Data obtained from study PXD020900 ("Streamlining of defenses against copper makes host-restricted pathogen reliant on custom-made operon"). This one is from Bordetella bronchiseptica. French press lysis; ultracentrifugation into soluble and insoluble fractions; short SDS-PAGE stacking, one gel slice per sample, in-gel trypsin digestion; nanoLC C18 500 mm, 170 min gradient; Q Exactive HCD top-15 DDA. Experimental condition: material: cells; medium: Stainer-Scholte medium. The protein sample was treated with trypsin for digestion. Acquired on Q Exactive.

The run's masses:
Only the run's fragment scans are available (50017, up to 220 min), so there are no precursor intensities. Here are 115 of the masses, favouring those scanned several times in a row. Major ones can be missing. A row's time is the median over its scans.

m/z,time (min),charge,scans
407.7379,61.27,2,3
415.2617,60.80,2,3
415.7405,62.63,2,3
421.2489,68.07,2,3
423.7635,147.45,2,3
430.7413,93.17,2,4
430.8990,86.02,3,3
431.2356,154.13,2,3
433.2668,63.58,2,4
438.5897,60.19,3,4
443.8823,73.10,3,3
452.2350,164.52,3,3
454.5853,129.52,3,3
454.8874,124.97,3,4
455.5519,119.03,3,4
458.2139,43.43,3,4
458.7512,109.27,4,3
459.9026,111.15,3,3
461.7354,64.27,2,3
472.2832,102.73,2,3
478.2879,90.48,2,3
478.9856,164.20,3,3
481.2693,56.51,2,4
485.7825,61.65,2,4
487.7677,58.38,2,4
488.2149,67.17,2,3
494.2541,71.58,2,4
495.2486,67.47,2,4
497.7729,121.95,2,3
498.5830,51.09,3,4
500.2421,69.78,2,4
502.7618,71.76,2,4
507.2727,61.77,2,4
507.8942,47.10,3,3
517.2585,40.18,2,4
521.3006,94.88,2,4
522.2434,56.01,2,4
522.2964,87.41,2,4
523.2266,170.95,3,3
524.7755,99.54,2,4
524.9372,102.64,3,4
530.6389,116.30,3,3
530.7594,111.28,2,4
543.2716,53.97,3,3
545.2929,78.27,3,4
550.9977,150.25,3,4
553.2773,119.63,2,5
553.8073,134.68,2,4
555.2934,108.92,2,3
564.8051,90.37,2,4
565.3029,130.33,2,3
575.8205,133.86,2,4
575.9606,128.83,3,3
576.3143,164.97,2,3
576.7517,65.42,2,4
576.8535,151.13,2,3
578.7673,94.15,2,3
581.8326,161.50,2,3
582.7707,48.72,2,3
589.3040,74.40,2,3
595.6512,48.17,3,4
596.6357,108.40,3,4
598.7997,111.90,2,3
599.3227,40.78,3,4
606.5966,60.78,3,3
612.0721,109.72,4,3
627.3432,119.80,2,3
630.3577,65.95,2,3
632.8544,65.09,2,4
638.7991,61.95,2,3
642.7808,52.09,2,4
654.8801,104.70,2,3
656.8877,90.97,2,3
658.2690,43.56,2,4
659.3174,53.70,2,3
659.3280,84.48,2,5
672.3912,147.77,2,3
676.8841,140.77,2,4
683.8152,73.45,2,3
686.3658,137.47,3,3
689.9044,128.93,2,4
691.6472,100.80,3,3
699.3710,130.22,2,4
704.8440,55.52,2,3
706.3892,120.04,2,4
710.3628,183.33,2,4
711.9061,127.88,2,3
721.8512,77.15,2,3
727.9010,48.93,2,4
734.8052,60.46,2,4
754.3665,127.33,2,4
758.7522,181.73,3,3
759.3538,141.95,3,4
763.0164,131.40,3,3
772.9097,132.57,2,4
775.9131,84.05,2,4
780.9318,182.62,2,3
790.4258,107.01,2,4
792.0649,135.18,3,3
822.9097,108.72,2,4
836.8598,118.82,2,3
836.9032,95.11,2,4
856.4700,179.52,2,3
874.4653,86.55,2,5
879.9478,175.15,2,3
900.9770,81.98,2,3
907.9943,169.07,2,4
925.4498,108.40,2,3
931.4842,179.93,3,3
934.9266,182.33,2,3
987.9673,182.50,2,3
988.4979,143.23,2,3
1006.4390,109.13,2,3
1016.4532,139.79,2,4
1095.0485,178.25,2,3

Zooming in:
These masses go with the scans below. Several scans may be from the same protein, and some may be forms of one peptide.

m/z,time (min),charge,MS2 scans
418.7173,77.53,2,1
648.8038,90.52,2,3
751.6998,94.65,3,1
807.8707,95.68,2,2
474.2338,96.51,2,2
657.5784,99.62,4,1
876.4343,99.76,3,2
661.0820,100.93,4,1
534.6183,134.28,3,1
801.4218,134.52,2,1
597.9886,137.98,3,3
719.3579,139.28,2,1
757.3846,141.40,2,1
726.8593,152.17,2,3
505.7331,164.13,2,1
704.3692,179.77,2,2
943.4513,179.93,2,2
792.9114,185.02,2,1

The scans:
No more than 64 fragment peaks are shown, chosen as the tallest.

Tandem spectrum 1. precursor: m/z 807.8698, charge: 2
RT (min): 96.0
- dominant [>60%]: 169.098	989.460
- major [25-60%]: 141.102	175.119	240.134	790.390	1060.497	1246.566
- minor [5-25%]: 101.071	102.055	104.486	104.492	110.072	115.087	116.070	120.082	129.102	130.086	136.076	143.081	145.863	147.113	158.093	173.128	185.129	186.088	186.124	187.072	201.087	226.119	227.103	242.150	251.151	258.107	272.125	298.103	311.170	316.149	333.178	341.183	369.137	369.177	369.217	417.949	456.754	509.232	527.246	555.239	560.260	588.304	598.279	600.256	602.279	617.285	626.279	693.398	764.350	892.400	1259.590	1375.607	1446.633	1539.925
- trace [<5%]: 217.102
Hits:
#1 PAAEGEAPQFGPC[Carbamidomethyl]QR, probability 99%
Interpreted peaks:
175.119: y1
560.260: y4
617.285: y5
764.350: y6
892.400: y7
989.460: y8
1060.497: y9
1246.566: y11
1375.607: y12
1446.633: y13
169.098: b2
240.134: b3
369.177: b4
555.239: b6
626.279: b7
158.093: y1-NH3
600.256: y5-NH3
141.102: a2
341.183: a4
527.246: a6
115.087: int. AA-CO
143.081: int. AA
187.072: int. EG
201.087: int. AE
226.119: int. PQ
258.107: int. AEG
272.125: int. AAE
101.071: Imm-Q
102.055: Imm-E
120.082: Imm-F

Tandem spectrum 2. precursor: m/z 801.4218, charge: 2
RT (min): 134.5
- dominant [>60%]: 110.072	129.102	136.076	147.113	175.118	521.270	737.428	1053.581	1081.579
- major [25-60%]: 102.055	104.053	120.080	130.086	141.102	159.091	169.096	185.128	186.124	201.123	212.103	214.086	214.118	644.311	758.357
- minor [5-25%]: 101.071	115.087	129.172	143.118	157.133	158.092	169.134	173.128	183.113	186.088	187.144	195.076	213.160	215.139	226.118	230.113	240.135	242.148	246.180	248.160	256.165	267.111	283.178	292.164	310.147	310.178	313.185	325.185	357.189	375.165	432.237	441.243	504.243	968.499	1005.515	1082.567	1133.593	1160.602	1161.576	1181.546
Hits:
#1 QFRPDNPLLPNYK, probability 99%
Interpreted peaks:
147.113: y1
310.178: y2
521.270: y4
432.237: b3
644.311: b5
758.357: b6
968.499: b8
1081.579: b9
129.102: y1-H2O
130.086: y1-NH3
292.164: y2-H2O
504.243: y4-NH3
1160.602: b10-H2O
101.071: a1
1053.581: a9
325.185: int. NPL
375.165: int. PNY
120.080: Imm-F
136.076: Imm-Y

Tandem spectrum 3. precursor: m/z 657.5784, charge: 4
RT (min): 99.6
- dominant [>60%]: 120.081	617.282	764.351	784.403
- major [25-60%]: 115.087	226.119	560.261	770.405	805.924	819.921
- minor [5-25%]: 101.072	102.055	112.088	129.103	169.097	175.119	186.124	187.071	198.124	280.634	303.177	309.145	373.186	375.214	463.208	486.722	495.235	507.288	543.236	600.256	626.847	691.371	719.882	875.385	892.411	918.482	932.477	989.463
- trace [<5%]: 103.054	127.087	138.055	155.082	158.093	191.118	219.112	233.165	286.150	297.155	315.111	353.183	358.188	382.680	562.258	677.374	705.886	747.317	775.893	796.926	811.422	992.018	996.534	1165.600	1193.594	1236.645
Against scan 1, this peptide measures about 1012.56 Da heavier. Recurring here: that scan's y1, y4, y5, y6, y7 and y8.
Hits:
#1 FARPVGQTRPAAEGEAPQFGPC[Carbamidomethyl]QR, probability 99%
Interpreted peaks:
175.119: y1
303.177: y2
463.208: y3
560.261: y4
280.634: y4(2+)
617.282: y5
309.145: y5(2+)
764.351: y6
382.680: y6(2+)
892.411: y7
989.463: y8
495.235: y8(2+)
219.112: b2
375.214: b3
507.288: b9(2+)
626.847: b12(2+)
691.371: b13(2+)
719.882: b14(2+)
784.403: b15(2+)
819.921: b16(2+)
932.477: b18(2+)
158.093: y1-NH3
286.150: y2-NH3
543.236: y4-NH3
600.256: y5-NH3
875.385: y7-NH3
486.722: y8-NH3(2+)
358.188: b3-NH3
996.534: b9-NH3
775.893: b15-NH3(2+)
191.118: a2
127.087: int. GP-CO
155.082: int. GP
169.097: int. PA
187.071: int. EG
198.124: int. PQ-CO
226.119: int. PQ
297.155: int. APQ
315.111: int. GPC[Carbamidomethyl]
373.186: int. PQF
101.072: Imm-Q
102.055: Imm-E
112.088: Imm-R-NH3
120.081: Imm-F

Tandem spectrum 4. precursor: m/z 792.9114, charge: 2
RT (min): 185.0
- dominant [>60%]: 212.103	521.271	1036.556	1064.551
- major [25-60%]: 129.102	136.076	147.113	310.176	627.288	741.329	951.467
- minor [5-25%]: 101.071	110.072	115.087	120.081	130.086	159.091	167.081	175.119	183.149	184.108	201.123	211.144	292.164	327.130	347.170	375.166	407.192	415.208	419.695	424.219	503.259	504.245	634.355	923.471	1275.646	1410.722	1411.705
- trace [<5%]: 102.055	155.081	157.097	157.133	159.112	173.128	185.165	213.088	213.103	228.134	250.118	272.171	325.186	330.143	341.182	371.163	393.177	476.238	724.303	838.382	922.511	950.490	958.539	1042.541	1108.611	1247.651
Against scan 2, the neutral mass is about 17.02 Da lighter. Recurring here: scan 2's y1, y2 and y4. Moved by the same mass: scan 2's b3 to 415.208, b5 to 627.288, b6 to 741.329, b8 to 951.467, b9 to 1064.551.
Hits:
#1 [Gln->pyro-Glu]-QFRPDNPLLPNYK, probability 99%
Interpreted peaks:
147.113: y1
310.176: y2
424.219: y3
521.271: y4
634.355: y5
958.539: y8
415.208: b3
627.288: b5
741.329: b6
838.382: b7
419.695: b7(2+)
951.467: b8
476.238: b8(2+)
1064.551: b9
1275.646: b11
129.102: y1-H2O
130.086: y1-NH3
292.164: y2-H2O
407.192: y3-NH3
503.259: y4-H2O
504.245: y4-NH3
724.303: b6-NH3
923.471: a8
1036.556: a9
1247.651: a11
183.149: int. PL-CO
184.108: int. NP-CO
211.144: int. PL
212.103: int. NP
213.088: int. PD
325.186: int. NPL
327.130: int. PDN
375.166: int. PNY
101.071: Imm-Q
120.081: Imm-F
136.076: Imm-Y

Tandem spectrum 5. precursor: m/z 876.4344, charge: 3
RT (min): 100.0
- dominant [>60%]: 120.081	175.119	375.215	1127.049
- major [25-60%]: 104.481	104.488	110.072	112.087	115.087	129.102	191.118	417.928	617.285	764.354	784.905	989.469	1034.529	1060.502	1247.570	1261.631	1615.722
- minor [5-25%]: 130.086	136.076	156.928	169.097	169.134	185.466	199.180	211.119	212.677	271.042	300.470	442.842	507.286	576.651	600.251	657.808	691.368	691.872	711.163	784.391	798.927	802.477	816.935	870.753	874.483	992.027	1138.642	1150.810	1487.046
Same neutral mass as scan 3, at another charge and at about the same time. Shared peaks include that scan's b3, b9(2+), b13(2+), y1, y5, y6 and y8.
Hits:
#1 FARPVGQTRPAAEGEAPQFGPC[Carbamidomethyl]QR, probability 90%
Interpreted peaks:
175.119: y1
617.285: y5
764.354: y6
989.469: y8
1060.502: y9
1127.049: y21(2+)
375.215: b3
507.286: b9(2+)
691.368: b13(2+)
1034.529: b20(2+)
600.251: y5-NH3
191.118: a2
870.753: p-NH3(3+)
169.097: int. PA
112.087: Imm-R-NH3
120.081: Imm-F
691.872: b13(2+) 13C

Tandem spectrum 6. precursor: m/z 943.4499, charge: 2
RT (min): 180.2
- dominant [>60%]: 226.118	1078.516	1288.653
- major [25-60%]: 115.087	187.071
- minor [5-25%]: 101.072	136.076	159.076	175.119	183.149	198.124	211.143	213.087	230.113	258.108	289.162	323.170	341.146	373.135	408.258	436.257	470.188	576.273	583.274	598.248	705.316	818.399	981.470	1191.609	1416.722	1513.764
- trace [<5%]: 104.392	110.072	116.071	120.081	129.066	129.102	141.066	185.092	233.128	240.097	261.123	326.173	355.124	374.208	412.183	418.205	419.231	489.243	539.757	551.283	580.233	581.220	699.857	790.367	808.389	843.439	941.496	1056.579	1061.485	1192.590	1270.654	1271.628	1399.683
Hits:
#1 DAADPQPLPYLESAENR, probability 99%
Interpreted peaks:
175.119: y1
289.162: y2
418.205: y3
489.243: y4
576.273: y5
705.316: y6
818.399: y7
981.470: y8
1078.516: y9
539.757: y9(2+)
1191.609: y10
1288.653: y11
1416.722: y12
1513.764: y13
187.071: b2
258.108: b3
373.135: b4
470.188: b5
598.248: b6
808.389: b8
1061.485: y9-NH3
1270.654: y11-H2O
1271.628: y11-NH3
1399.683: y12-NH3
699.857: y12-H2O(2+)
240.097: b3-H2O
355.124: b4-H2O
580.233: b6-H2O
581.220: b6-NH3
790.367: b8-H2O
159.076: a2
230.113: a3
183.149: int. PL-CO
185.092: int. DP-CO
198.124: int. PQ-CO
211.143: int. PL
213.087: int. DP
226.118: int. PQ
233.128: int. PY-CO
261.123: int. PY
323.170: int. PQP
341.146: int. DPQ
374.208: int. LPY
412.183: int. ADPQ
436.257: int. PQPL
101.072: Imm-Q
136.076: Imm-Y

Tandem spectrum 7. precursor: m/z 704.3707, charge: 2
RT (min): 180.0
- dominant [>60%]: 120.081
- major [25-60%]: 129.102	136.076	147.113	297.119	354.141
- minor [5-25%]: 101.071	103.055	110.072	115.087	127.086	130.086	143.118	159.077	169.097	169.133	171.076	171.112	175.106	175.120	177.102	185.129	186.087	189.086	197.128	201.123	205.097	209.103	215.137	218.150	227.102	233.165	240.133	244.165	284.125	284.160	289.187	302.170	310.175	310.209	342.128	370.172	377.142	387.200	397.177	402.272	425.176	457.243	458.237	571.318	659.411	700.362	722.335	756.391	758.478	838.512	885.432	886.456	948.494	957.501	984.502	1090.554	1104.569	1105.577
Hits:
#1 IGFGDC[Carbamidomethyl]VGTVLAAK, probability 99%
Interpreted peaks:
147.113: y1
218.150: y2
289.187: y3
402.272: y4
659.411: y7
758.478: y8
1090.554: y11
171.112: b2
129.102: y1-H2O
130.086: y1-NH3
201.123: y2-NH3
143.118: a2
120.081: Imm-F

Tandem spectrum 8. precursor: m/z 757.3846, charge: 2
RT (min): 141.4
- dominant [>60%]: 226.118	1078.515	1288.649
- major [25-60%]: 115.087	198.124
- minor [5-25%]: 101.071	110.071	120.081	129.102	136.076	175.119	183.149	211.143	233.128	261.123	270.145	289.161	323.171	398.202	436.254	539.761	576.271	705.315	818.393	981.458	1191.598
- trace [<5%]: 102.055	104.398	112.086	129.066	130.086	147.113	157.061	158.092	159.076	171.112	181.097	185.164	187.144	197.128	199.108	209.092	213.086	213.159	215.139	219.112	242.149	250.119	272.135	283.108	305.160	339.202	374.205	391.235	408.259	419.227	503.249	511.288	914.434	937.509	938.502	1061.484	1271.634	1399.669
Relative to scan 6, this peptide measures about 372.13 Da lighter. Shared peaks include that scan's y5, y6, y7, y8, y9, y9(2+), y10 and y11. Shifted by that mass: scan 6's b6 to 226.118 (b2 here), b8 to 436.254 (b4 here).
Hits:
#1 PQPLPYLESAENR, probability 99%
Interpreted peaks:
175.119: y1
289.161: y2
576.271: y5
705.315: y6
818.393: y7
981.458: y8
1078.515: y9
539.761: y9(2+)
1191.598: y10
1288.649: y11
226.118: b2
323.171: b3
436.254: b4
938.502: b8
158.092: y1-NH3
272.135: y2-NH3
1061.484: y9-NH3
1271.634: y11-NH3
1399.669: y12-NH3
209.092: b2-NH3
305.160: b3-H2O
419.227: b4-NH3
198.124: a2
408.259: a4
159.076: int. SA
183.149: int. PL-CO
211.143: int. PL
233.128: int. PY-CO
261.123: int. PY
339.202: int. QPL
374.205: int. LPY
503.249: int. PYLE
101.071: Imm-Q
102.055: Imm-E
112.086: Imm-R-NH3
136.076: Imm-Y

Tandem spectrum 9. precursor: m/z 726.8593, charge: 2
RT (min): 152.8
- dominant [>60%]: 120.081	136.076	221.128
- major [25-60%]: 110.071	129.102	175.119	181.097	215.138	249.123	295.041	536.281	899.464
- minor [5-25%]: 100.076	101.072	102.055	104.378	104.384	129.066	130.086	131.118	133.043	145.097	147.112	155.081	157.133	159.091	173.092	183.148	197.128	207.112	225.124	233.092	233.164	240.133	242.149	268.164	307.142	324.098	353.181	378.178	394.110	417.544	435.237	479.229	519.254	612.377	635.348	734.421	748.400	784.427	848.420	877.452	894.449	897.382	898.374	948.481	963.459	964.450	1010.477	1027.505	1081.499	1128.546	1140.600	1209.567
Hits:
#1 TFLQDGDQIIM[Oxidation]R, probability 90%
Interpreted peaks:
175.119: y1
435.237: y3
848.420: y7
963.459: y8
249.123: b2
612.377: y5-CH4SO
784.427: y7-CH4SO
1140.600: y10-CH4SO
221.128: a2
101.072: Imm-Q
120.081: Imm-F
Further peaks fit a co-eluting peptide: YC[Carbamidomethyl]SFC[Carbamidomethyl]VVPYTR, 2+, precursor 726.32. Ions: b2 324.098, y4 536.281, y5 635.348, y6 734.421, y7 894.449, y9 1128.546

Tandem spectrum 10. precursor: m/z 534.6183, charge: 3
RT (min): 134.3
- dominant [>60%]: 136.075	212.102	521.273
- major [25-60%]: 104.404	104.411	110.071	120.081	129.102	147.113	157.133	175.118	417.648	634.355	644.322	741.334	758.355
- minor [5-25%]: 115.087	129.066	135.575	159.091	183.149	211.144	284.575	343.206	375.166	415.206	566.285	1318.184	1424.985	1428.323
Same neutral mass as scan 2, in a different charge state and at about the same time. Recurring here: scan 2's b5, b6, y1 and y4.
Hits:
#1 QFRPDNPLLPNYK, probability 90%
Interpreted peaks:
147.113: y1
521.273: y4
634.355: y5
644.322: b5
758.355: b6
129.102: y1-H2O
415.206: b3-NH3
741.334: b6-NH3
183.149: int. PL-CO
211.144: int. PL
212.102: int. NP
375.166: int. PNY
120.081: Imm-F
136.075: Imm-Y

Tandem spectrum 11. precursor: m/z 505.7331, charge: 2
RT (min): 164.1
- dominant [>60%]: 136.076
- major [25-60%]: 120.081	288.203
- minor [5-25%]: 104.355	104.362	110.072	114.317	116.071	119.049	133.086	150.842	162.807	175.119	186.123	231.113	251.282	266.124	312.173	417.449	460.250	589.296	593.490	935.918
Hits:
#1 [Gln->pyro-Glu]-QFYEGDLR, probability 99%
Interpreted peaks:
175.119: y1
288.203: y2
460.250: y4
589.296: y5
231.113: a2
120.081: Imm-F
136.076: Imm-Y

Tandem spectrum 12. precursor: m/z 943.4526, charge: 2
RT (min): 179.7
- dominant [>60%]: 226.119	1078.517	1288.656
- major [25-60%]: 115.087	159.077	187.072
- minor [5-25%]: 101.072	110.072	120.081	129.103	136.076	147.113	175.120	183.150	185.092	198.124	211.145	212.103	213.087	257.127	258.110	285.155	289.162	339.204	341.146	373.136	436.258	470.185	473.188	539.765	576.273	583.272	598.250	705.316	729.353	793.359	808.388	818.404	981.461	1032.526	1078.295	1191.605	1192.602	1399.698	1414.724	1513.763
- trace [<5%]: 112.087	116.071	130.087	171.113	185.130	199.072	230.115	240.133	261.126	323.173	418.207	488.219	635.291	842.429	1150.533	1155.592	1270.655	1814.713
The same precursor as scan 6. Shared peaks include scan 6's y6, y7, y8, y9, y9(2+), y10, y11 and y13.
Hits:
#1 DAADPQPLPYLESAENR, probability 99%
Interpreted peaks:
175.120: y1
289.162: y2
418.207: y3
576.273: y5
705.316: y6
818.404: y7
981.461: y8
1078.517: y9
539.765: y9(2+)
1191.605: y10
1288.656: y11
1513.763: y13
187.072: b2
258.110: b3
373.136: b4
470.185: b5
598.250: b6
808.388: b8
1270.655: y11-H2O
1399.698: y12-NH3
159.077: a2
230.115: a3
183.150: int. PL-CO
185.092: int. DP-CO
198.124: int. PQ-CO
211.145: int. PL
213.087: int. DP
226.119: int. PQ
261.126: int. PY
323.173: int. PQP
339.204: int. QPL
341.146: int. DPQ
436.258: int. PQPL
101.072: Imm-Q
112.087: Imm-R-NH3
136.076: Imm-Y
1192.602: y10 13C

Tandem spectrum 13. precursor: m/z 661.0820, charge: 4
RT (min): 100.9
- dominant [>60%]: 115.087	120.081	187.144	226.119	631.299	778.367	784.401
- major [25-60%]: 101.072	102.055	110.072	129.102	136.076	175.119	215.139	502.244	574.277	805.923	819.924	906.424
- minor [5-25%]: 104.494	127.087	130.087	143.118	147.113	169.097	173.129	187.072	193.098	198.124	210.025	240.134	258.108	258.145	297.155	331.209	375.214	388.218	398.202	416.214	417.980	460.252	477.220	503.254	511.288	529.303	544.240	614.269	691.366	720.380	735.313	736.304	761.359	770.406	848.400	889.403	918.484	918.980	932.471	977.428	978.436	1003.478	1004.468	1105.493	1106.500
Hits:
#1 FARPVGQTRPAAEGEAPQFGPC[Propionamide]QR, probability 40%
Interpreted peaks:
175.119: y1
477.220: y3
574.277: y4
631.299: y5
778.367: y6
906.424: y7
1003.478: y8
502.244: y8(2+)
375.214: b3
691.366: b13(2+)
784.401: b15(2+)
819.924: b16(2+)
932.471: b18(2+)
614.269: y5-NH3
889.403: y7-NH3
169.097: int. PA
187.072: int. EG
198.124: int. PQ-CO
226.119: int. PQ
240.134: int. PAA
258.108: int. AEG
297.155: int. APQ
101.072: Imm-Q
102.055: Imm-E
120.081: Imm-F

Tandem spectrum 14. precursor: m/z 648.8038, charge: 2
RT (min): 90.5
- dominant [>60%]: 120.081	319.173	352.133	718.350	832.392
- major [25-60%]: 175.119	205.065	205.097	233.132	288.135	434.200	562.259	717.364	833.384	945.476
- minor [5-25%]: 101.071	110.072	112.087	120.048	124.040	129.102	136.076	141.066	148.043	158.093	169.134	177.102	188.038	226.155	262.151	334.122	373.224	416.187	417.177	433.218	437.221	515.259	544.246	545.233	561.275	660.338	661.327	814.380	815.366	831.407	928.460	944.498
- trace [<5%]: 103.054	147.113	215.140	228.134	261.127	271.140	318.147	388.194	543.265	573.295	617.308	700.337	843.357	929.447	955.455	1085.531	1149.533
Hits: unknown

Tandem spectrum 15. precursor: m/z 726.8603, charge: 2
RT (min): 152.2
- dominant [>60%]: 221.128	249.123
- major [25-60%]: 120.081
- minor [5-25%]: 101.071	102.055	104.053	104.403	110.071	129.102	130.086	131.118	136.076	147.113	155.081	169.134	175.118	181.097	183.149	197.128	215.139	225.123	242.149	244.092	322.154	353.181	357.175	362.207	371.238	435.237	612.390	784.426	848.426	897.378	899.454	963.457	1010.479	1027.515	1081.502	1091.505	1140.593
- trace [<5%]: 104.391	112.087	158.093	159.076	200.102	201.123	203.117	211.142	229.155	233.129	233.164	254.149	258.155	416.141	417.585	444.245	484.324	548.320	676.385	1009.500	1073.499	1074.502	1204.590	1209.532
The same precursor as scan 9. Shared peaks include scan 9's b2, y1, y3, y7 and y8.
Hits:
#1 TFLQDGDQIIM[Oxidation]R, probability 99%
Interpreted peaks:
175.118: y1
322.154: y2
435.237: y3
548.320: y4
676.385: y5
848.426: y7
963.457: y8
1091.505: y9
1204.590: y10
249.123: b2
362.207: b3
158.093: y1-NH3
258.155: y2-CH4SO
371.238: y3-CH4SO
484.324: y4-CH4SO
784.426: y7-CH4SO
899.454: y8-CH4SO
1027.515: y9-CH4SO
1073.499: y9-H2O
1140.593: y10-CH4SO
221.128: a2
242.149: int. LQ
244.092: int. QD
357.175: int. LQD
416.141: int. QDGD
101.071: Imm-Q
104.053: Imm-M
112.087: Imm-R-NH3
120.081: Imm-F
1074.502: y9-H2O 13C

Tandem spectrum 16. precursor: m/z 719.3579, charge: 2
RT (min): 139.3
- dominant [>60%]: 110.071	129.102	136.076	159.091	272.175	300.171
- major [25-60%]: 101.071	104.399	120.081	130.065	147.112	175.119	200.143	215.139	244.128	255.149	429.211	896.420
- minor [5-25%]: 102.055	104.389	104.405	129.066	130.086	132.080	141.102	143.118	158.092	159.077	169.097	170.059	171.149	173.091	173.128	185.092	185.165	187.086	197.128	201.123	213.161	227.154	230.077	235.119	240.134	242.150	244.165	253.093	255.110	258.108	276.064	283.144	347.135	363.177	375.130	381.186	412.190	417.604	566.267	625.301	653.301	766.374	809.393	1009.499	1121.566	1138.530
Hits:
#1 WLEISGSGQVHPQ, probability 99%
Interpreted peaks:
244.128: y2
381.186: y3
809.393: y8
896.420: y9
1009.499: y10
1138.530: y11
300.171: b2
429.211: b3
129.066: y1-H2O
363.177: y3-H2O
272.175: a2
101.071: Imm-Q
102.055: Imm-E
110.071: Imm-H
159.091: Imm-W

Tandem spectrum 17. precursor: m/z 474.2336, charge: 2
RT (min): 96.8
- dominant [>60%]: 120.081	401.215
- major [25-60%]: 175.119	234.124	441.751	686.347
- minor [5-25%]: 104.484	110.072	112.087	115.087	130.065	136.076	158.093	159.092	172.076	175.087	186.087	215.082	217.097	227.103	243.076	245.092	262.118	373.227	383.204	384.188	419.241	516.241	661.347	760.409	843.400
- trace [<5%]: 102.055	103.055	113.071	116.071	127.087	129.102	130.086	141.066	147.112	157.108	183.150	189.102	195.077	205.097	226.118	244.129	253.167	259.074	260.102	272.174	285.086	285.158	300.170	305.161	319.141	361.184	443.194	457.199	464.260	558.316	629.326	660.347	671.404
Hits:
#1 NFGLDPER, probability 99%
Interpreted peaks:
175.119: y1
401.215: y3
516.241: y4
629.326: y5
686.347: y6
262.118: b2
319.141: b3
157.108: y1-H2O
158.093: y1-NH3
383.204: y3-H2O
384.188: y3-NH3
245.092: b2-NH3
234.124: a2
205.097: int. FG
227.103: int. PE
102.055: Imm-E
112.087: Imm-R-NH3
120.081: Imm-F

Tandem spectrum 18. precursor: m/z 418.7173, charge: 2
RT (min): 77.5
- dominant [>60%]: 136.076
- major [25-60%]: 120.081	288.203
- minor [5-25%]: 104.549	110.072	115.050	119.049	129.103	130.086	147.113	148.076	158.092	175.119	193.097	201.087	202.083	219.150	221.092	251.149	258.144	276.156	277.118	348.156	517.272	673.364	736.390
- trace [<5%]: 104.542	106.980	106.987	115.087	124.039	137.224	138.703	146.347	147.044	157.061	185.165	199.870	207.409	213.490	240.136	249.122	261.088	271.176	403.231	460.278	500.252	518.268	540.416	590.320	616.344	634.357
Hits:
#1 YGVNDLR, probability 99%
Interpreted peaks:
175.119: y1
288.203: y2
403.231: y3
517.272: y4
616.344: y5
673.364: y6
221.092: b2
158.092: y1-NH3
271.176: y2-NH3
500.252: y4-NH3
193.097: a2
136.076: Imm-Y

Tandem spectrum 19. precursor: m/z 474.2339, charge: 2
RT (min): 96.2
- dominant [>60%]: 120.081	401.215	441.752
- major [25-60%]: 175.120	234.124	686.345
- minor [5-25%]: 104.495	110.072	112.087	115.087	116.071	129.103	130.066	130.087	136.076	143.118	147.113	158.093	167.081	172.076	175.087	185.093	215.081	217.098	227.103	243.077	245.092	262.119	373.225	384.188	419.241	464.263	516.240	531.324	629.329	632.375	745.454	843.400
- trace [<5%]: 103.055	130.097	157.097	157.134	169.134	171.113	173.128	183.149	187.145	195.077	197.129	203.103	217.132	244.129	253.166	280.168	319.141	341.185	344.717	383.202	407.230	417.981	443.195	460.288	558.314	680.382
The same precursor as scan 17. Shared peaks include scan 17's b2, b3, y1, y3, y4, y5 and y6.
Hits:
#1 NFGLDPER, probability 99%
Interpreted peaks:
175.120: y1
401.215: y3
516.240: y4
629.329: y5
686.345: y6
262.119: b2
319.141: b3
158.093: y1-NH3
383.202: y3-H2O
384.188: y3-NH3
245.092: b2-NH3
234.124: a2
143.118: int. GL-CO
171.113: int. GL
227.103: int. PE
112.087: Imm-R-NH3
120.081: Imm-F

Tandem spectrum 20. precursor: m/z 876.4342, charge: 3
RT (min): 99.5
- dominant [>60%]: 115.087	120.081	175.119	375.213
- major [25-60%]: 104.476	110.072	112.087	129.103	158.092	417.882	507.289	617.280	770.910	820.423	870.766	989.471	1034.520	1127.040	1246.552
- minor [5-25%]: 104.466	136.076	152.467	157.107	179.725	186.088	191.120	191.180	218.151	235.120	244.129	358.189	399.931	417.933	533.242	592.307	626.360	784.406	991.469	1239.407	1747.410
Same precursor as scan 5. Shared peaks include that scan's b3, b9(2+), b20(2+), y1, y5, y8 and y21(2+).
Hits:
#1 FARPVGQTRPAAEGEAPQFGPC[Carbamidomethyl]QR, probability 90%
Interpreted peaks:
175.119: y1
617.280: y5
989.471: y8
1246.552: y11
1127.040: y21(2+)
375.213: b3
507.289: b9(2+)
784.406: b15(2+)
1034.520: b20(2+)
157.107: y1-H2O
158.092: y1-NH3
991.469: y18-H2O(2+)
358.189: b3-NH3
191.120: a2
870.766: p-NH3(3+)
186.088: int. GQ
112.087: Imm-R-NH3
120.081: Imm-F

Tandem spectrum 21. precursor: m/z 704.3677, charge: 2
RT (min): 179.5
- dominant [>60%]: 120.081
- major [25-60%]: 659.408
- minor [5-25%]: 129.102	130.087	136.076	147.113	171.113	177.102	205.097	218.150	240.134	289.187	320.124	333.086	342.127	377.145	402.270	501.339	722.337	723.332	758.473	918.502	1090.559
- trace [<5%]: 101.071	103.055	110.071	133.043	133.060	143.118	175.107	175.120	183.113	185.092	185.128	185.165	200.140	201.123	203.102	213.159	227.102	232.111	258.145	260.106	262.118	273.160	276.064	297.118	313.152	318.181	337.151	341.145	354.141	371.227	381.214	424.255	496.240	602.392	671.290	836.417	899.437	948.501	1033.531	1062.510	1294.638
Same precursor as scan 7. Shared peaks include that scan's b2, y1, y2, y3, y4, y7, y8 and y11.
Hits:
#1 IGFGDC[Carbamidomethyl]VGTVLAAK, probability 99%
Interpreted peaks:
147.113: y1
218.150: y2
289.187: y3
402.270: y4
501.339: y5
602.392: y6
659.408: y7
758.473: y8
918.502: y9
1033.531: y10
1090.559: y11
1294.638: y13
171.113: b2
318.181: b3
129.102: y1-H2O
130.087: y1-NH3
200.140: y2-H2O
201.123: y2-NH3
371.227: y8-NH3(2+)
143.118: a2
177.102: int. GF-CO
185.128: int. LA
185.165: int. VL-CO
205.097: int. GF
213.159: int. VL
232.111: int. C[Carbamidomethyl]V-CO
240.134: int. VGT-H2O
258.145: int. VGT
260.106: int. C[Carbamidomethyl]V
262.118: int. GFG
276.064: int. DC[Carbamidomethyl]
320.124: int. FGD
333.086: int. GDC[Carbamidomethyl]
377.145: int. GFGD
120.081: Imm-F
133.043: Imm-C(cam)
Further peaks fit a co-eluting peptide: TTLEKPDNYVILPEDFSK, 3+, precursor 703.70. Ions: b2 203.102, y3 381.214, y4 496.240, y6 722.337, y8 948.501, b9 1062.510

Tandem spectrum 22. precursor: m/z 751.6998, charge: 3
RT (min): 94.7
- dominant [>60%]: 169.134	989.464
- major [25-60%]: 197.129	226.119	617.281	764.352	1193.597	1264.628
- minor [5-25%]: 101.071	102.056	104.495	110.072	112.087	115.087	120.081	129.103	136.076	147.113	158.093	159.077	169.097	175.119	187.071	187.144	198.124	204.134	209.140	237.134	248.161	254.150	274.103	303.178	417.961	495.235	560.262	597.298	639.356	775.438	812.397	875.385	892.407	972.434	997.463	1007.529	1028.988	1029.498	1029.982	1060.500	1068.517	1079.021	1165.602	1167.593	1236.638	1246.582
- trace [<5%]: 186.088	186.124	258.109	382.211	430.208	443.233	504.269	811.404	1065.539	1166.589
Relative to scan 20, this peptide measures about 374.20 Da lighter. Recurring here: scan 20's y1, y5 and y8. Shifted by that mass, divided by the ion's charge: scan 20's b15(2+) to 597.298 (b12(2+) here).
Hits:
#1 PVGQTRPAAEGEAPQFGPC[Carbamidomethyl]QR, probability 99%
Interpreted peaks:
175.119: y1
303.178: y2
560.262: y4
617.281: y5
764.352: y6
892.407: y7
989.464: y8
495.235: y8(2+)
1060.500: y9
1028.988: y19(2+)
197.129: b2
254.150: b3
382.211: b4
639.356: b6
1007.529: b10
504.269: b10(2+)
1193.597: b12
597.298: b12(2+)
1264.628: b13
158.093: y1-NH3
875.385: y7-NH3
972.434: y8-NH3
169.134: a2
1165.602: a12
1236.638: a13
159.077: int. EG-CO
169.097: int. PA
186.088: int. GQ
187.071: int. EG
198.124: int. PQ-CO
226.119: int. PQ
258.109: int. AEG
430.208: int. PQFG
443.233: int. GQTR
101.071: Imm-Q
102.056: Imm-E
112.087: Imm-R-NH3
120.081: Imm-F
1029.498: y19(2+) 13C

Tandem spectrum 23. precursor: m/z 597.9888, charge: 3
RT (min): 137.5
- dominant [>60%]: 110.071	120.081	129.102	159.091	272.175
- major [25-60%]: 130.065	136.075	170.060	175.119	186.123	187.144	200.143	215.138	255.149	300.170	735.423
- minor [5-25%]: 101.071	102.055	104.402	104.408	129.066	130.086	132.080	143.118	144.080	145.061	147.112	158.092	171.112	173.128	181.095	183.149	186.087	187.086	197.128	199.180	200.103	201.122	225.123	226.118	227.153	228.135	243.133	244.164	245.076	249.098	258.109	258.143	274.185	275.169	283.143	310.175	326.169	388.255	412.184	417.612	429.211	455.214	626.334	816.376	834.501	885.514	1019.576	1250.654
Compared with scan 16, this peptide measures about 354.24 Da heavier. Shared peaks include that scan's b2 and b3. Moved by the same mass: scan 16's y3 to 735.423 (y6 here), y9 to 1250.654 (y12 here).
Hits:
#1 WLEISGSGQVHPQVVR, probability 99%
Interpreted peaks:
175.119: y1
274.185: y2
735.423: y6
834.501: y7
1019.576: y9
1250.654: y12
300.170: b2
429.211: b3
158.092: y1-NH3
272.175: a2
258.143: int. ISG
101.071: Imm-Q
102.055: Imm-E
110.071: Imm-H
159.091: Imm-W

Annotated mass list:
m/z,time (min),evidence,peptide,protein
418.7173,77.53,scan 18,YGVNDLR,pheS
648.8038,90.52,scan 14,not assigned,-
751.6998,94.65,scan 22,PVGQTRPAAEGEAPQFGPC[Carbamidomethyl]QR,fahA
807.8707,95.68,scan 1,PAAEGEAPQFGPC[Carbamidomethyl]QR,fahA
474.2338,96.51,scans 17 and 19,NFGLDPER,pheS
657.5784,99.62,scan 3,FARPVGQTRPAAEGEAPQFGPC[Carbamidomethyl]QR,fahA
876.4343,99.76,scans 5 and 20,FARPVGQTRPAAEGEAPQFGPC[Carbamidomethyl]QR,fahA
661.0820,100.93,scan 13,FARPVGQTRPAAEGEAPQFGPC[Propionamide]QR (only a guess),"fahA, if the peptide is right"
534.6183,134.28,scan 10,QFRPDNPLLPNYK,fahA
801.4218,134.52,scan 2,QFRPDNPLLPNYK,fahA
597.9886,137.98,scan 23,WLEISGSGQVHPQVVR,pheS
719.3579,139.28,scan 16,WLEISGSGQVHPQ,pheS
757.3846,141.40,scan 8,PQPLPYLESAENR,fahA
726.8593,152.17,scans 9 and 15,TFLQDGDQIIM[Oxidation]R,fahA
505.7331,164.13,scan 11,[Gln->pyro-Glu]-QFYEGDLR,pheS
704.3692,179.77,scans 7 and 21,IGFGDC[Carbamidomethyl]VGTVLAAK,fahA
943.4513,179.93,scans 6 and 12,DAADPQPLPYLESAENR,fahA
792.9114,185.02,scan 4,[Gln->pyro-Glu]-QFRPDNPLLPNYK,fahA

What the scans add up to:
- Scans 1, 2, 3, 4, 5, 6, 7, 8, 9, 10, 12, 15, 20, 21 and 22: 8 peptides of fumarylacetoacetase (fahA, A0ABR4RMW5). These scans cover residues 152-164, 183-206, 290-306, 402-413 and 424-437 of its 437 residues. Scan 13 may belong here too.
- Scans 11, 16, 17, 18, 19 and 23: 5 peptides of Phenylalanine--tRNA ligase alpha subunit (pheS, Q7WKR5). These scans cover residues 286-309 and 327-341 of its 348 residues.